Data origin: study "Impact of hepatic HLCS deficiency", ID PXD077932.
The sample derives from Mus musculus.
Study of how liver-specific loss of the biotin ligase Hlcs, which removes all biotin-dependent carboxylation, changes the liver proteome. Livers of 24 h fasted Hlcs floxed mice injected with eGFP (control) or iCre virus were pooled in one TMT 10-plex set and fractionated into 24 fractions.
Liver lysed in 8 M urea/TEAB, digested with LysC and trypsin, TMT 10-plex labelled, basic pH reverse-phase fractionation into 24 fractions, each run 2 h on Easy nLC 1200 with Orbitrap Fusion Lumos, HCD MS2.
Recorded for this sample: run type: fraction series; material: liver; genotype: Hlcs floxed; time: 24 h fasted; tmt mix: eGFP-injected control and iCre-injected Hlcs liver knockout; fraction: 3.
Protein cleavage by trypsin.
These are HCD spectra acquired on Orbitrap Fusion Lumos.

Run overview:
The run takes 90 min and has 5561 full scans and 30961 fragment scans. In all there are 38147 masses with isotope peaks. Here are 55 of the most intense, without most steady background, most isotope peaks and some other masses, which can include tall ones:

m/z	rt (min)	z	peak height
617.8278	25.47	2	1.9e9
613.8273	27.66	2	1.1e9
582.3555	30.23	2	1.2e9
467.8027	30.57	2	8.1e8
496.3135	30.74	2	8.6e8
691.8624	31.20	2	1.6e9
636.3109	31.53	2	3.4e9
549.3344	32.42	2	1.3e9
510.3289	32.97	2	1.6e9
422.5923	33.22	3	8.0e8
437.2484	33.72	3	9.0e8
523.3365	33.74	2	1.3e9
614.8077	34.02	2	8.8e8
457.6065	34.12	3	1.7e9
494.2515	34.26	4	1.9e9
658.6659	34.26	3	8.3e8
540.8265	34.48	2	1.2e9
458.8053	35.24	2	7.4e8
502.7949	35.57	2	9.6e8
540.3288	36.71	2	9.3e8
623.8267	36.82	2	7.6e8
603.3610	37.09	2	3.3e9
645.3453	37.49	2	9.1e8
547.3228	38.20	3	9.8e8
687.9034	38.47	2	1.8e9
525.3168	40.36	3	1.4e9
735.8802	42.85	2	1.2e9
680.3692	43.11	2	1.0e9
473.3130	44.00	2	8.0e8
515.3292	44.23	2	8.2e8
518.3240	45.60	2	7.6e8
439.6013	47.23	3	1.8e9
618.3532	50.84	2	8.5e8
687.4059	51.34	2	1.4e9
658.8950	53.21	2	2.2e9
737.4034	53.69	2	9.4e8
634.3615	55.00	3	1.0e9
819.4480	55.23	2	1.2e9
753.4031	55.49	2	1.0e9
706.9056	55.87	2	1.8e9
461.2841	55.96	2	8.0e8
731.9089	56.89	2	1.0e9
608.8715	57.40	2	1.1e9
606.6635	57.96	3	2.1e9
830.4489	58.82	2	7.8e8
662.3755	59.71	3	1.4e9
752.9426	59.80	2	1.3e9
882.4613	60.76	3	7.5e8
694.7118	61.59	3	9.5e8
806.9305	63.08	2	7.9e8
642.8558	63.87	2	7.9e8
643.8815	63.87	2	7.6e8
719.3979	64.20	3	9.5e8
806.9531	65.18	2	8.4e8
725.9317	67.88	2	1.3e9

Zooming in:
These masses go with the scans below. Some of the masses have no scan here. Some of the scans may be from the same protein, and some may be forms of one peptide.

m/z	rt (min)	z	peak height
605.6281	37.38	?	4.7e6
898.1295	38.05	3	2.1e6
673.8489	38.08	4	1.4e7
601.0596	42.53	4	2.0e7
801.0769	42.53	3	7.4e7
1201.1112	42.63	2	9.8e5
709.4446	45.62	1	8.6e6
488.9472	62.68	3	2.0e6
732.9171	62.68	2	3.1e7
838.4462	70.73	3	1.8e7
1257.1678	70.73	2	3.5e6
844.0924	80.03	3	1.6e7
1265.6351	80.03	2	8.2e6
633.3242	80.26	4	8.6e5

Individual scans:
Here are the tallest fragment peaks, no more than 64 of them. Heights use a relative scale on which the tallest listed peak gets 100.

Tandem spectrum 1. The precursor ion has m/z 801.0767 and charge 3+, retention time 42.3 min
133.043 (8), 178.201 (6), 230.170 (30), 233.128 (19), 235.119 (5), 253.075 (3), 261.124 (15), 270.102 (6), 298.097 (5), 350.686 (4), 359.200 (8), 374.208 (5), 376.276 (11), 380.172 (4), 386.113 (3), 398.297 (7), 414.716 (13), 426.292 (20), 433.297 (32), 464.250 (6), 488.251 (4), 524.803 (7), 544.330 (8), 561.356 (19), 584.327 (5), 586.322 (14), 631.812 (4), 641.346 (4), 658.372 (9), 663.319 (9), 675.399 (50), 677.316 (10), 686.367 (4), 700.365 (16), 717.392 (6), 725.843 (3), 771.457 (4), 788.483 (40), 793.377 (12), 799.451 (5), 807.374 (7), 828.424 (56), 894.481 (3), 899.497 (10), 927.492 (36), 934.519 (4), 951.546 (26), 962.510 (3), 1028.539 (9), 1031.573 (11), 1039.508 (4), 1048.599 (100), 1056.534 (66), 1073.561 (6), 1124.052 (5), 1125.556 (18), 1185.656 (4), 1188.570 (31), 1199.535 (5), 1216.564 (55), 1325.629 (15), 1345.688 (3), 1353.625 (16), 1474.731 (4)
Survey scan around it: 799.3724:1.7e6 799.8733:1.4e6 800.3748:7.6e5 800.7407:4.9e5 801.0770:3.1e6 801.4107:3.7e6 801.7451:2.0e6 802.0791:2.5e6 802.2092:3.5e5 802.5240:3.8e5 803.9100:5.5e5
Peptide matches:
1. (tmt)-PVC(cam)NQVEC(cam)HPYLNQGK(tmt) [99%]
Source protein: Estradiol 17 beta-dehydrogenase 5 (Akr1c6, P70694)
Peak assignments: {"imm C(cam)": 133.04, "tag ion": 230.17, "int(PY-CO)": 233.13, "int(HP)": 235.12, "int(PY)": 261.12, "int(C(cam)H-CO)": 270.10, "int(C(cam)H)": 298.10, "int(PYL)": 374.21, "y1": 376.28, "a2": 398.30, "b2": 426.29, "y2": 433.30, "int(PYLN)": 488.25, "y7++": 524.80, "y3-NH3": 544.33, "y3": 561.36, "b3": 586.32, "y4-NH3": 658.37, "y4": 675.40, "b9++": 677.32, "b4": 700.37, "b10++": 725.84, "y5-NH3": 771.46, "y5": 788.48, "b11++": 807.37, "b5": 828.42, "a6": 899.50, "b6": 927.49, "y6-NH3": 934.52, "y6": 951.55, "a7": 1028.54, "y7-NH3": 1031.57, "b7-NH3": 1039.51, "y7": 1048.60, "b7": 1056.53, "y8": 1185.66, "a8": 1188.57, "b8-NH3": 1199.54, "b8": 1216.56, "a9": 1325.63, "y9": 1345.69, "b9": 1353.63, "y10": 1474.73}

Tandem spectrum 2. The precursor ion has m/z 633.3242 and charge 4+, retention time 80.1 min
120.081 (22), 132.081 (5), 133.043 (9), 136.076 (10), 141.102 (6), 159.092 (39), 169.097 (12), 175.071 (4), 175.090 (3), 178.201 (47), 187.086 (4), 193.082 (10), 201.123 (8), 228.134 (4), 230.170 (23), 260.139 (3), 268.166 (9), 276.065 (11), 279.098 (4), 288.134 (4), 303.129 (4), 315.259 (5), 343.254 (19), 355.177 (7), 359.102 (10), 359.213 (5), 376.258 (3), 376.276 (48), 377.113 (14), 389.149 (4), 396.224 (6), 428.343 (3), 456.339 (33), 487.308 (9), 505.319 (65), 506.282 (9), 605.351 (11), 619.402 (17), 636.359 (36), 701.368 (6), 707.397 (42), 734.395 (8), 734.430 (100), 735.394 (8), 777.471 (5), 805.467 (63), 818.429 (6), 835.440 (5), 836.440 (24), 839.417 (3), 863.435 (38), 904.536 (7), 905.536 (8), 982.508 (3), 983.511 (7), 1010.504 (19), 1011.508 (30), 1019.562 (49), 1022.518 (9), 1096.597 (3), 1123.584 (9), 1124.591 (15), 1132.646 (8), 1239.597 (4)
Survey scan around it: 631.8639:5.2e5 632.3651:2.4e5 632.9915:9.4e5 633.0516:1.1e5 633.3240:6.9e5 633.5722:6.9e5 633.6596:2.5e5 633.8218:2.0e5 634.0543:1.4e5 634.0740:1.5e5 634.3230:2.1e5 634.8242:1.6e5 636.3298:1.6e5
Peptide matches:
1. (tmt)-LIYDAVDIC(cam)DTWEAMEK(tmt) [90%]
Source protein: Estradiol 17 beta-dehydrogenase 5 (Akr1c6, P70694)
Peak assignments: {"imm C(cam)": 133.04, "imm Y": 136.08, "imm W": 159.09, "tag ion": 230.17, "int(TW-CO)": 260.14, "int(C(cam)D)": 276.07, "int(YD)": 279.10, "int(TW)": 288.13, "a1": 315.26, "b1": 343.25, "int(C(cam)DT-H2O)": 359.10, "y1": 376.28, "int(C(cam)DT)": 377.11, "int(DIC(cam))": 389.15, "a2": 428.34, "b2": 456.34, "y2-H2O": 487.31, "y2": 505.32, "b3": 619.40, "y3": 636.36, "y4": 707.40, "b4": 734.43, "a5": 777.47, "b5": 805.47, "y5-H2O": 818.43, "y5": 836.44, "b6": 904.54, "b6 iso1": 905.54, "b7": 1019.56, "y6": 1022.52, "b8": 1132.65}

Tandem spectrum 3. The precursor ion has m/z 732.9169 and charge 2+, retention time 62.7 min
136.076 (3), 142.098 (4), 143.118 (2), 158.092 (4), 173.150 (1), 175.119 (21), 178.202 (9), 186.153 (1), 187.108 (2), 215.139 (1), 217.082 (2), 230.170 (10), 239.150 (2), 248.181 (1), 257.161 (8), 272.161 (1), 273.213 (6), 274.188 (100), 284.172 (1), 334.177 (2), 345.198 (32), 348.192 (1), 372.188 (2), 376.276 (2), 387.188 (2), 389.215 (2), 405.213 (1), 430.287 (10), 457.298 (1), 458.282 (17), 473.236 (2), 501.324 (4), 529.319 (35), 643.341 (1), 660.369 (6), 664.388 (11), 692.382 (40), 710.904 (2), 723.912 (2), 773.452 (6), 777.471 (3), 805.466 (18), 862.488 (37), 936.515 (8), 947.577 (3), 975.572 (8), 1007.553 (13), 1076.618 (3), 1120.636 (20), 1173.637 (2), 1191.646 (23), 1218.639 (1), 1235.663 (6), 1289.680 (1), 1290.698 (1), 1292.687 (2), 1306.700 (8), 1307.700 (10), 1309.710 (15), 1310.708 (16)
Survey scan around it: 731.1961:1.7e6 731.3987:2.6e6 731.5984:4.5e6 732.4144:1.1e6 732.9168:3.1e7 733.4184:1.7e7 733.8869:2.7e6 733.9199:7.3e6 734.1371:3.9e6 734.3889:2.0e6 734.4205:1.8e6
Peptide matches:
1. (tmt)-DIAYLGITDVR [99%]
Source protein: Mannose-binding protein C (Mbl2, P41317)
Peak assignments: {"imm Y": 136.08, "y1-NH3": 158.09, "y1": 175.12, "int(IT)": 215.14, "int(TD)": 217.08, "tag ion": 230.17, "y2-NH3": 257.16, "int(GIT)": 272.16, "y2": 274.19, "int(YLG)": 334.18, "b1": 345.20, "int(IAY)": 348.19, "y3-NH3": 372.19, "int(GITD)": 387.19, "y3": 389.22, "int(AYLG)": 405.21, "a2": 430.29, "b2": 458.28, "y4-NH3": 473.24, "a3": 501.32, "b3": 529.32, "y6-NH3": 643.34, "y6": 660.37, "a4": 664.39, "b4": 692.38, "p-H2O++": 723.91, "y7": 773.45, "a5": 777.47, "b5": 805.47, "b6": 862.49, "y8": 936.52, "a7": 947.58, "b7": 975.57, "y9": 1007.55, "b8": 1076.62, "y10": 1120.64, "b9-H2O": 1173.64, "b9": 1191.65}

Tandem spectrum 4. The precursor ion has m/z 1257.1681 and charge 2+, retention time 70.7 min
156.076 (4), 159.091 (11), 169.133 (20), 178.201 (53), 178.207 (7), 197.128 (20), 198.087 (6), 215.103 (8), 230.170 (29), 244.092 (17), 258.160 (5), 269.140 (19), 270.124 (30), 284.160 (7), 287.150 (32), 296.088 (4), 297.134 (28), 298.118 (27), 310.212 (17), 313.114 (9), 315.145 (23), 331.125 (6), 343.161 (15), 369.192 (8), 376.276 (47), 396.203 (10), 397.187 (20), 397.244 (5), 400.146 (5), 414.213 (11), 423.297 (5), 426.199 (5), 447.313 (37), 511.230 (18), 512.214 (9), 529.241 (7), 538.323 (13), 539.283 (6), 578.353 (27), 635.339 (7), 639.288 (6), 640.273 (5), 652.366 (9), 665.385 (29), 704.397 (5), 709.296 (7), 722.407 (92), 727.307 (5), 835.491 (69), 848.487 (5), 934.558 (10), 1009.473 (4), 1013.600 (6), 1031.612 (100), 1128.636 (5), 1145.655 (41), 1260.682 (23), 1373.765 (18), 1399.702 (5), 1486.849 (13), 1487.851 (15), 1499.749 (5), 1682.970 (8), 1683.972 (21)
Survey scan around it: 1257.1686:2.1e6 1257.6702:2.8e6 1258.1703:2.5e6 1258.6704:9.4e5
Peptide matches:
1. QWVDQSSPVLLDNPVLGSMAK(tmt) [99%]
Source protein: Estradiol 17 beta-dehydrogenase 5 (Akr1c6, P70694)
Peak assignments: {"imm W": 159.09, "int(PV-CO)": 169.13, "int(PV)": 197.13, "int(VD)": 215.10, "tag ion": 230.17, "int(DQ)": 244.09, "int(SPV)": 284.16, "a2": 287.15, "b2-H2O": 297.13, "b2-NH3": 298.12, "int(PVL)": 310.21, "int(DQS-H2O)": 313.11, "b2": 315.15, "int(DQS)": 331.13, "int(VDQ)": 343.16, "y1": 376.28, "b3-H2O": 396.20, "b3-NH3": 397.19, "int(SPVL)": 397.24, "b3": 414.21, "int(PVLL)": 423.30, "int(DNPV)": 426.20, "y2": 447.31, "b4-H2O": 511.23, "b4-NH3": 512.21, "b4": 529.24, "int(PVLLD)": 538.32, "y3": 578.35, "b5-H2O": 639.29, "b5-NH3": 640.27, "int(PVLLDN)": 652.37, "y4": 665.39, "y5-H2O": 704.40, "y5": 722.41, "b6-NH3": 727.31, "y6": 835.49, "y7": 934.56, "b9-H2O": 1009.47, "y8-H2O": 1013.60, "y8": 1031.61, "y9-NH3": 1128.64, "y9": 1145.66, "y10": 1260.68, "y11": 1373.77, "y12": 1486.85, "y12 iso1": 1487.85, "y14": 1682.97}

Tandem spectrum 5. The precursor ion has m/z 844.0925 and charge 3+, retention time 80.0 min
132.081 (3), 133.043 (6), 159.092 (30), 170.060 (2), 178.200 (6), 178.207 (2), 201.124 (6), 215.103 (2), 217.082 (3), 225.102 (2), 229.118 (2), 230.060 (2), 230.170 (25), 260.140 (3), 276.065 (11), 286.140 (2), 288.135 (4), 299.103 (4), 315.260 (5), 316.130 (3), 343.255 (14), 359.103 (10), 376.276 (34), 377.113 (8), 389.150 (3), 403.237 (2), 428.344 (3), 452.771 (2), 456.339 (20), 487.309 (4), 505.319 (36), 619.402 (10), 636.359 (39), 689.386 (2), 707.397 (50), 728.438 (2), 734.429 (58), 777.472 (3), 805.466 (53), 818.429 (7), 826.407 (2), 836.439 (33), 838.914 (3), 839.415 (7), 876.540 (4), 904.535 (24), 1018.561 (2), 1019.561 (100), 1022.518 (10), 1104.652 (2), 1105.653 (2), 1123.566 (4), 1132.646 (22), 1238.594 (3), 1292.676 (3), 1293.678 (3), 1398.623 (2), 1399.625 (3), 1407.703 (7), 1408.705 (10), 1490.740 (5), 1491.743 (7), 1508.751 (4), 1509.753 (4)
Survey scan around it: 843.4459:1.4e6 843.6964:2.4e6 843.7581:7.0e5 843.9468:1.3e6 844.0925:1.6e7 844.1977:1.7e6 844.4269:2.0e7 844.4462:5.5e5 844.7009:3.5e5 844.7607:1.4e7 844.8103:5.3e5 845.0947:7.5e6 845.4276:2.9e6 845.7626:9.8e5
The same neutral mass as scan 2, at another charge and at about the same time. The peaks in common include scan 2's b7, b8, y1, y2, y3, y4, y5 and y6.
Peptide matches:
1. (tmt)-LIYDAVDIC(cam)DTWEAMEK(tmt) [99%]
Source protein: Estradiol 17 beta-dehydrogenase 5 (Akr1c6, P70694)
Peak assignments: {"imm C(cam)": 133.04, "imm W": 159.09, "int(DI-CO)": 201.12, "int(VD)": 215.10, "int(DT)": 217.08, "int(DI)": 229.12, "tag ion": 230.17, "int(TW-CO)": 260.14, "int(C(cam)D)": 276.07, "int(DAV)": 286.14, "int(TW)": 288.14, "a1": 315.26, "int(WE)": 316.13, "b1": 343.26, "int(C(cam)DT-H2O)": 359.10, "y1": 376.28, "int(C(cam)DT)": 377.11, "int(DIC(cam))": 389.15, "a2": 428.34, "b2": 456.34, "y2-H2O": 487.31, "y2": 505.32, "b3": 619.40, "y3": 636.36, "y4-H2O": 689.39, "y4": 707.40, "b4": 734.43, "a5": 777.47, "b5": 805.47, "y5-H2O": 818.43, "y5": 836.44, "a6": 876.54, "b6": 904.54, "b7": 1019.56, "y6": 1022.52, "a8": 1104.65, "a8 iso1": 1105.65, "y7": 1123.57, "b8": 1132.65, "y8": 1238.59, "b9": 1292.68, "b9 iso1": 1293.68, "y9": 1398.62, "y9 iso1": 1399.63, "b10": 1407.70, "b10 iso1": 1408.71, "b11-H2O": 1490.74, "b11-H2O iso1": 1491.74, "b11": 1508.75, "b11 iso1": 1509.75}

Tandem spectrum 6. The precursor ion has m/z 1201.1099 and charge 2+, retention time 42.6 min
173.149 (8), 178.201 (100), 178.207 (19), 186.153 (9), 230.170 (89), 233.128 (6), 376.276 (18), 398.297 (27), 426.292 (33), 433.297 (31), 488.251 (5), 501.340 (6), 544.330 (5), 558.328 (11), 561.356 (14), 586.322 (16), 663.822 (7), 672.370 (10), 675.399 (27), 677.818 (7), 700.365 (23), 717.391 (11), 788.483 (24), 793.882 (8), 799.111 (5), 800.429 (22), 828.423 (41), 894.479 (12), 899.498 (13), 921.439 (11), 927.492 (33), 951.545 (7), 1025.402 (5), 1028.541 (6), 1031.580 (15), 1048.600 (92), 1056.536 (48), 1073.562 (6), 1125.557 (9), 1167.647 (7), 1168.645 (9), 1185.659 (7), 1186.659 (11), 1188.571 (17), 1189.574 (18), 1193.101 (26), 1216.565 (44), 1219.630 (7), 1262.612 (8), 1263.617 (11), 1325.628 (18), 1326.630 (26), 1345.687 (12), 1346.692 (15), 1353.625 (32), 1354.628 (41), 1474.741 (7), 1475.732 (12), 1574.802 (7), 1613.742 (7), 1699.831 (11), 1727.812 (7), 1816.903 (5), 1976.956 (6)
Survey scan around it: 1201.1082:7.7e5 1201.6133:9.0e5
The same neutral mass as scan 1, at another charge and at about the same time. Recurring here: that scan's y3, y4, y5, y6, y7, y8, y9 and y10.
Peptide matches:
1. (tmt)-PVC(cam)NQVEC(cam)HPYLNQGK(tmt) [99%]
Source protein: Estradiol 17 beta-dehydrogenase 5 (Akr1c6, P70694)
Peak assignments: {"tag ion": 230.17, "y1": 376.28, "a2": 398.30, "b2": 426.29, "y2": 433.30, "int(PYLN)": 488.25, "y3-NH3": 544.33, "a3": 558.33, "y3": 561.36, "b3": 586.32, "a4": 672.37, "y4": 675.40, "b4": 700.37, "y5": 788.48, "a5": 800.43, "b5": 828.42, "a6": 899.50, "b6": 927.49, "y6": 951.55, "a7": 1028.54, "y7-NH3": 1031.58, "y7": 1048.60, "b7": 1056.54, "y8": 1185.66, "y8 iso1": 1186.66, "a8": 1188.57, "a8 iso1": 1189.57, "b8": 1216.57, "a9": 1325.63, "a9 iso1": 1326.63, "y9": 1345.69, "y9 iso1": 1346.69, "b9": 1353.63, "b9 iso1": 1354.63, "y10": 1474.74, "y10 iso1": 1475.73, "b11": 1613.74}

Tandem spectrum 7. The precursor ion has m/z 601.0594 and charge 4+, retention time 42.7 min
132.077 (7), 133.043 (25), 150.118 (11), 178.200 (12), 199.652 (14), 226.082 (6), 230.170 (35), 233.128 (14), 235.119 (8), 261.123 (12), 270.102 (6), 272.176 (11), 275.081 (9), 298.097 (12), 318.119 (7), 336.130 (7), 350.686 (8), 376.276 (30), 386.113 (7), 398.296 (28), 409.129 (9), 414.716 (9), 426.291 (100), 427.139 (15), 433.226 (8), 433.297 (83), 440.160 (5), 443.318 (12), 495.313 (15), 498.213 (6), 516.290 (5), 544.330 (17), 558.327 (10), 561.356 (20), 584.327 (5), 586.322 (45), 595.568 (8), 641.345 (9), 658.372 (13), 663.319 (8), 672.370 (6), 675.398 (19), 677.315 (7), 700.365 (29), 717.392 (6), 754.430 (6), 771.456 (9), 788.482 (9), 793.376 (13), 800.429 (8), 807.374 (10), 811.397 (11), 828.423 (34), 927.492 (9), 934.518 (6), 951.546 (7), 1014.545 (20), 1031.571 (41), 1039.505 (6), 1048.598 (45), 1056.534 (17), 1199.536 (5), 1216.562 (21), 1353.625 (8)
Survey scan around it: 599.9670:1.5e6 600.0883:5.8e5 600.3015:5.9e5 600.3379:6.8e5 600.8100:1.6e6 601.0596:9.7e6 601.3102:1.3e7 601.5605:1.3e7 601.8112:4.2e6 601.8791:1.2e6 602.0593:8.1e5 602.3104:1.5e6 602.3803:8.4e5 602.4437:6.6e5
Same neutral mass as scan 1, at another charge and at about the same time. Recurring here: scan 1's b11++, y1, y2, y3, y4, y5, y6 and y7.
Peptide matches:
1. (tmt)-PVC(cam)NQVEC(cam)HPYLNQGK(tmt) [99%]
Source protein: Estradiol 17 beta-dehydrogenase 5 (Akr1c6, P70694)
Peak assignments: {"imm C(cam)": 133.04, "tag ion": 230.17, "int(PY-CO)": 233.13, "int(HP)": 235.12, "int(PY)": 261.12, "int(C(cam)H-CO)": 270.10, "int(C(cam)N)": 275.08, "int(C(cam)H)": 298.10, "y1": 376.28, "a2": 398.30, "int(EC(cam)H-H2O)": 409.13, "b2": 426.29, "int(EC(cam)H)": 427.14, "y2": 433.30, "y7-NH3++": 516.29, "y3-NH3": 544.33, "a3": 558.33, "y3": 561.36, "b3": 586.32, "y4-NH3": 658.37, "a4": 672.37, "y4": 675.40, "b9++": 677.32, "b4": 700.37, "y5-NH3": 771.46, "y5": 788.48, "a5": 800.43, "b11++": 807.37, "b5-NH3": 811.40, "b5": 828.42, "b6": 927.49, "y6-NH3": 934.52, "y6": 951.55, "y7-NH3": 1031.57, "b7-NH3": 1039.51, "y7": 1048.60, "b7": 1056.53, "b8-NH3": 1199.54, "b8": 1216.56, "b9": 1353.63}

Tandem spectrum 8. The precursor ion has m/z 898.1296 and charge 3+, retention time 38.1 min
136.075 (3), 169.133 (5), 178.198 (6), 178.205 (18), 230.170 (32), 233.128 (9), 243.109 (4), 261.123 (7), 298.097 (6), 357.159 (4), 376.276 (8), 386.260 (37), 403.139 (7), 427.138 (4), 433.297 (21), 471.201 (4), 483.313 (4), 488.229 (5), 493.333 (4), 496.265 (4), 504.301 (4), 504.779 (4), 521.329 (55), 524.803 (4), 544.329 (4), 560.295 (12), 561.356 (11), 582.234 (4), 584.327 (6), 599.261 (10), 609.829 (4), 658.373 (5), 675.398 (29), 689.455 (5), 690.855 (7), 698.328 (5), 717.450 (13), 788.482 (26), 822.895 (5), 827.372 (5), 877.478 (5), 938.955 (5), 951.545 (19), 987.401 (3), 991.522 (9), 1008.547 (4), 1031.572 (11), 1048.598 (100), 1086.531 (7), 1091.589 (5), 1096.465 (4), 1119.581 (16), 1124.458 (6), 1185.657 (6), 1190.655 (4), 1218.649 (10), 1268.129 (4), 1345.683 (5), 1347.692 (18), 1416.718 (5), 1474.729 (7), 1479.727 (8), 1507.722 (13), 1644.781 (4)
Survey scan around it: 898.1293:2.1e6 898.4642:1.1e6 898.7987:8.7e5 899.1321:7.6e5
Against scan 7, the neutral mass is about 291.16 Da heavier. Shared peaks include that scan's y1, y2, y3, y4, y5, y6 and y7. Moved by the same mass: scan 7's b2 to 717.45 (b4 here), b3 to 877.48 (b5 here), b4 to 991.52 (b6 here), b5 to 1119.58 (b7 here), b6 to 1218.65 (b8 here).
Peptide matches:
1. YK(tmt)PVC(cam)NQVEC(cam)HPYLNQGK(tmt) [98%]
Source protein: Estradiol 17 beta-dehydrogenase 5 (Akr1c6, P70694)
Peak assignments: {"imm Y": 136.08, "tag ion": 230.17, "int(PY-CO)": 233.13, "int(NQ)": 243.11, "int(PY)": 261.12, "int(C(cam)H)": 298.10, "int(PVC(cam))": 357.16, "y1": 376.28, "int(C(cam)NQ)": 403.14, "int(EC(cam)H)": 427.14, "y2": 433.30, "int(PVC(cam)N)": 471.20, "a2": 493.33, "b6++": 496.27, "b2-NH3": 504.30, "b2": 521.33, "y7++": 524.80, "y3-NH3": 544.33, "b7++": 560.30, "y3": 561.36, "int(PVC(cam)NQ)": 599.26, "b8++": 609.83, "y4-NH3": 658.37, "y4": 675.40, "a4": 689.46, "int(PVC(cam)NQV)": 698.33, "b4": 717.45, "y5": 788.48, "b11++": 822.90, "b5": 877.48, "y6": 951.55, "b6": 991.52, "y7-NH3": 1031.57, "y7": 1048.60, "y16++": 1086.53, "a7": 1091.59, "b7": 1119.58, "y8": 1185.66, "a8": 1190.66, "b8": 1218.65, "y9": 1345.68, "b9": 1347.69, "y10": 1474.73, "a10": 1479.73, "b10": 1507.72, "b11": 1644.78}

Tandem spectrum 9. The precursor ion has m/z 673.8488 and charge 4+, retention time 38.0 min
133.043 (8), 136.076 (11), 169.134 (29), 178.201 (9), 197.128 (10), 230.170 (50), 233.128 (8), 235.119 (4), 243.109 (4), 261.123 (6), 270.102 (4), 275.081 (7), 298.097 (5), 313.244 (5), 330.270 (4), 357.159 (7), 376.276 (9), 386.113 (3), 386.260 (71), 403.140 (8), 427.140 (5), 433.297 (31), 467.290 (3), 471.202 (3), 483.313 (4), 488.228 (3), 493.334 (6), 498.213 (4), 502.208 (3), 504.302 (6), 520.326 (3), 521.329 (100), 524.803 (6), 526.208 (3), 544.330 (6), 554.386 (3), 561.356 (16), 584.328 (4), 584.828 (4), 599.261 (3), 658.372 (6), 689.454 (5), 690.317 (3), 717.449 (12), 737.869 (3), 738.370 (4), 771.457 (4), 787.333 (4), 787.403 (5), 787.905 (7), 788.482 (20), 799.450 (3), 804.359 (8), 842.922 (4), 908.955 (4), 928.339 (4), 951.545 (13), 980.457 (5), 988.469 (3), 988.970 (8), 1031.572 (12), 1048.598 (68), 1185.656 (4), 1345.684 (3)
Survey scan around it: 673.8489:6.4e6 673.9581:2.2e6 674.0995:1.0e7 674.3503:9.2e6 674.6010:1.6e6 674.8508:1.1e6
Same neutral mass as scan 8, in a different charge state and at about the same time. Shared peaks include scan 8's y2, y3, y5, y6, y7, y7++, y8 and y9.
Peptide matches:
1. YK(tmt)PVC(cam)NQVEC(cam)HPYLNQGK(tmt) [99%]
Source protein: Estradiol 17 beta-dehydrogenase 5 (Akr1c6, P70694)
Peak assignments: {"imm C(cam)": 133.04, "imm Y": 136.08, "int(PV-CO)": 169.13, "int(PV)": 197.13, "tag ion": 230.17, "int(PY-CO)": 233.13, "int(HP)": 235.12, "int(NQ)": 243.11, "int(PY)": 261.12, "int(C(cam)H-CO)": 270.10, "int(C(cam)N)": 275.08, "int(C(cam)H)": 298.10, "int(PVC(cam))": 357.16, "y1": 376.28, "int(C(cam)NQ)": 403.14, "int(EC(cam)H)": 427.14, "y2": 433.30, "int(PVC(cam)N)": 471.20, "a2": 493.33, "int(VC(cam)NQ)": 502.21, "b2-NH3": 504.30, "b2": 521.33, "y7++": 524.80, "int(VEC(cam)H)": 526.21, "y3-NH3": 544.33, "int(K(tmt)PV)": 554.39, "y3": 561.36, "int(PVC(cam)NQ)": 599.26, "y4-NH3": 658.37, "a4": 689.45, "b4": 717.45, "y10++": 737.87, "y10++ iso1": 738.37, "y5-NH3": 771.46, "y11++": 787.40, "y11++ iso1": 787.91, "y5": 788.48, "y12-NH3++": 842.92, "y6": 951.55, "y14++": 988.47, "y7-NH3": 1031.57, "y7": 1048.60, "y8": 1185.66, "y9": 1345.68}

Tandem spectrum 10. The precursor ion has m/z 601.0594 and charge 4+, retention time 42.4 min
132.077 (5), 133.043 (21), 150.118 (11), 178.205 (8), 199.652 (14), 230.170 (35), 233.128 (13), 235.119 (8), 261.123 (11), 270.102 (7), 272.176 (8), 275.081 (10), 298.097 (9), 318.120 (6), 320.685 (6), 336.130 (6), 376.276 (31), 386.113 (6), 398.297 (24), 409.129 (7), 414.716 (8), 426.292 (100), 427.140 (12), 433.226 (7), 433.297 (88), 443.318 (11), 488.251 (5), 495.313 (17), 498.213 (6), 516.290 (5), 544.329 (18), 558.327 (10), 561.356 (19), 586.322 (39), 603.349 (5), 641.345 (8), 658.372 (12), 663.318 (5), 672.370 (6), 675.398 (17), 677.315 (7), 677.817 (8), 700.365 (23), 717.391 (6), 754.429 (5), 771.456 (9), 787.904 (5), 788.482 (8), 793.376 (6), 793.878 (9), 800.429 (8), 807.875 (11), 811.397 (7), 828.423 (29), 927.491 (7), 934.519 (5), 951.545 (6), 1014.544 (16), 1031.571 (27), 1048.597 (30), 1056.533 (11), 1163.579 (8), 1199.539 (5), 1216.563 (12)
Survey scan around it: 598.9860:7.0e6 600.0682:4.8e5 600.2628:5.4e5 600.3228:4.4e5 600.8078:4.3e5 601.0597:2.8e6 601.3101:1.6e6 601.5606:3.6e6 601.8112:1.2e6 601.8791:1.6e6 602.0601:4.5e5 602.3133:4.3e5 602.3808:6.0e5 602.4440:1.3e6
The same precursor as scan 7 and at about the same time. Shared peaks include scan 7's b9++, y1, y2, y3, y4, y5, y6 and y7.
Peptide matches:
1. (tmt)-PVC(cam)NQVEC(cam)HPYLNQGK(tmt) [99%]
Source protein: Estradiol 17 beta-dehydrogenase 5 (Akr1c6, P70694)
Peak assignments: {"imm C(cam)": 133.04, "tag ion": 230.17, "int(PY-CO)": 233.13, "int(HP)": 235.12, "int(PY)": 261.12, "int(C(cam)H-CO)": 270.10, "int(C(cam)N)": 275.08, "int(C(cam)H)": 298.10, "y1": 376.28, "a2": 398.30, "int(EC(cam)H-H2O)": 409.13, "b2": 426.29, "int(EC(cam)H)": 427.14, "y2": 433.30, "int(PYLN)": 488.25, "y7-NH3++": 516.29, "y3-NH3": 544.33, "a3": 558.33, "y3": 561.36, "b3": 586.32, "y4-NH3": 658.37, "a4": 672.37, "y4": 675.40, "b9++": 677.32, "b9++ iso1": 677.82, "b4": 700.37, "y5-NH3": 771.46, "y5": 788.48, "a5": 800.43, "b5-NH3": 811.40, "b5": 828.42, "b6": 927.49, "y6-NH3": 934.52, "y6": 951.55, "y7-NH3": 1031.57, "y7": 1048.60, "b7": 1056.53, "b8-NH3": 1199.54, "b8": 1216.56}

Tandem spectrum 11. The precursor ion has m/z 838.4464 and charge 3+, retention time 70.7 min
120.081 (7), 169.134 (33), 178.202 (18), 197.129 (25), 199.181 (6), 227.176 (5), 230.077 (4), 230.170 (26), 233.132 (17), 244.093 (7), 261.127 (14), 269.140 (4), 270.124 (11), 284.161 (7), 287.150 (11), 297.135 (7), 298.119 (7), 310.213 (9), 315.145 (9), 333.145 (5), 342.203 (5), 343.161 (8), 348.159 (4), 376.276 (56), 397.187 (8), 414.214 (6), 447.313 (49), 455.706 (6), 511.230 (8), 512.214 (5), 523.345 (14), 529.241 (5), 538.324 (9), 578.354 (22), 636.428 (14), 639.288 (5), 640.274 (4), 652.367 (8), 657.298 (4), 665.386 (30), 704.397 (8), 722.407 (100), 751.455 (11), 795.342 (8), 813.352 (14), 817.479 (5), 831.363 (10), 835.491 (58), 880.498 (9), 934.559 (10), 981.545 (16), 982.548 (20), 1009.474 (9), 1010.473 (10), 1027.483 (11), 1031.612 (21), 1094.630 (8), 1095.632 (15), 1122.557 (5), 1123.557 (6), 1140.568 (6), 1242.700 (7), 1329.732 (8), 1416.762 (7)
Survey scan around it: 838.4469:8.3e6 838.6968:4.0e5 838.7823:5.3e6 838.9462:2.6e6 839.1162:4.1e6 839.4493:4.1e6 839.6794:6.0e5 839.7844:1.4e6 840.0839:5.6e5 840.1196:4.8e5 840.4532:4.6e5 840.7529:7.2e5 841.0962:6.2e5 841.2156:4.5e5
The same neutral mass as scan 4, at another charge and at about the same time. Recurring here: that scan's y1, y2, y3, y4, y5, y6, y7 and y8.
Peptide matches:
1. QWVDQSSPVLLDNPVLGSMAK(tmt) [99%]
Source protein: Estradiol 17 beta-dehydrogenase 5 (Akr1c6, P70694)
Peak assignments: {"int(PV-CO)": 169.13, "int(PV)": 197.13, "int(LL-CO)": 199.18, "int(LL)": 227.18, "int(DN)": 230.08, "tag ion": 230.17, "int(DQ)": 244.09, "int(SPV)": 284.16, "a2": 287.15, "b2-H2O": 297.14, "b2-NH3": 298.12, "int(PVL)": 310.21, "b2": 315.15, "int(LLD)": 342.20, "int(VDQ)": 343.16, "y1": 376.28, "b3-NH3": 397.19, "b3": 414.21, "y2": 447.31, "b4-H2O": 511.23, "b4-NH3": 512.21, "b4": 529.24, "int(PVLLD)": 538.32, "y3": 578.35, "b5-H2O": 639.29, "b5-NH3": 640.27, "int(PVLLDN)": 652.37, "b5": 657.30, "y4": 665.39, "y5-H2O": 704.40, "y5": 722.41, "b7-H2O": 813.35, "y6-H2O": 817.48, "b7": 831.36, "y6": 835.49, "y7": 934.56, "b9-H2O": 1009.47, "b9-H2O iso1": 1010.47, "b9": 1027.48, "y8": 1031.61, "b10-H2O": 1122.56, "b10-H2O iso1": 1123.56, "b10": 1140.57}

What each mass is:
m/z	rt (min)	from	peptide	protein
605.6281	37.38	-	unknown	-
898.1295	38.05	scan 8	YK(tmt)PVC(cam)NQVEC(cam)HPYLNQGK(tmt)	Akr1c6
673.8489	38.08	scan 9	YK(tmt)PVC(cam)NQVEC(cam)HPYLNQGK(tmt)	Akr1c6
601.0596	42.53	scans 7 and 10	(tmt)-PVC(cam)NQVEC(cam)HPYLNQGK(tmt)	Akr1c6
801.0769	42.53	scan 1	(tmt)-PVC(cam)NQVEC(cam)HPYLNQGK(tmt)	Akr1c6
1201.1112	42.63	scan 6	(tmt)-PVC(cam)NQVEC(cam)HPYLNQGK(tmt)	Akr1c6
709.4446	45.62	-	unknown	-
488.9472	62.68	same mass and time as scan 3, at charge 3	(tmt)-DIAYLGITDVR	Mbl2
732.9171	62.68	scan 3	(tmt)-DIAYLGITDVR	Mbl2
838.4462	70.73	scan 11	QWVDQSSPVLLDNPVLGSMAK(tmt)	Akr1c6
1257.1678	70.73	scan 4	QWVDQSSPVLLDNPVLGSMAK(tmt)	Akr1c6
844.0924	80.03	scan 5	(tmt)-LIYDAVDIC(cam)DTWEAMEK(tmt)	Akr1c6
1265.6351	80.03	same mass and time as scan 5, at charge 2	(tmt)-LIYDAVDIC(cam)DTWEAMEK(tmt)	Akr1c6
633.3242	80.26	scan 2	(tmt)-LIYDAVDIC(cam)DTWEAMEK(tmt)	Akr1c6

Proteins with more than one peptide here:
- Scans 1, 2, 4, 5, 6, 7, 8, 9, 10 and 11: 4 peptides of Estradiol 17 beta-dehydrogenase 5 (Akr1c6, P70694). These scans cover residues 137-153, 184-201 and 226-246 of its 323 residues.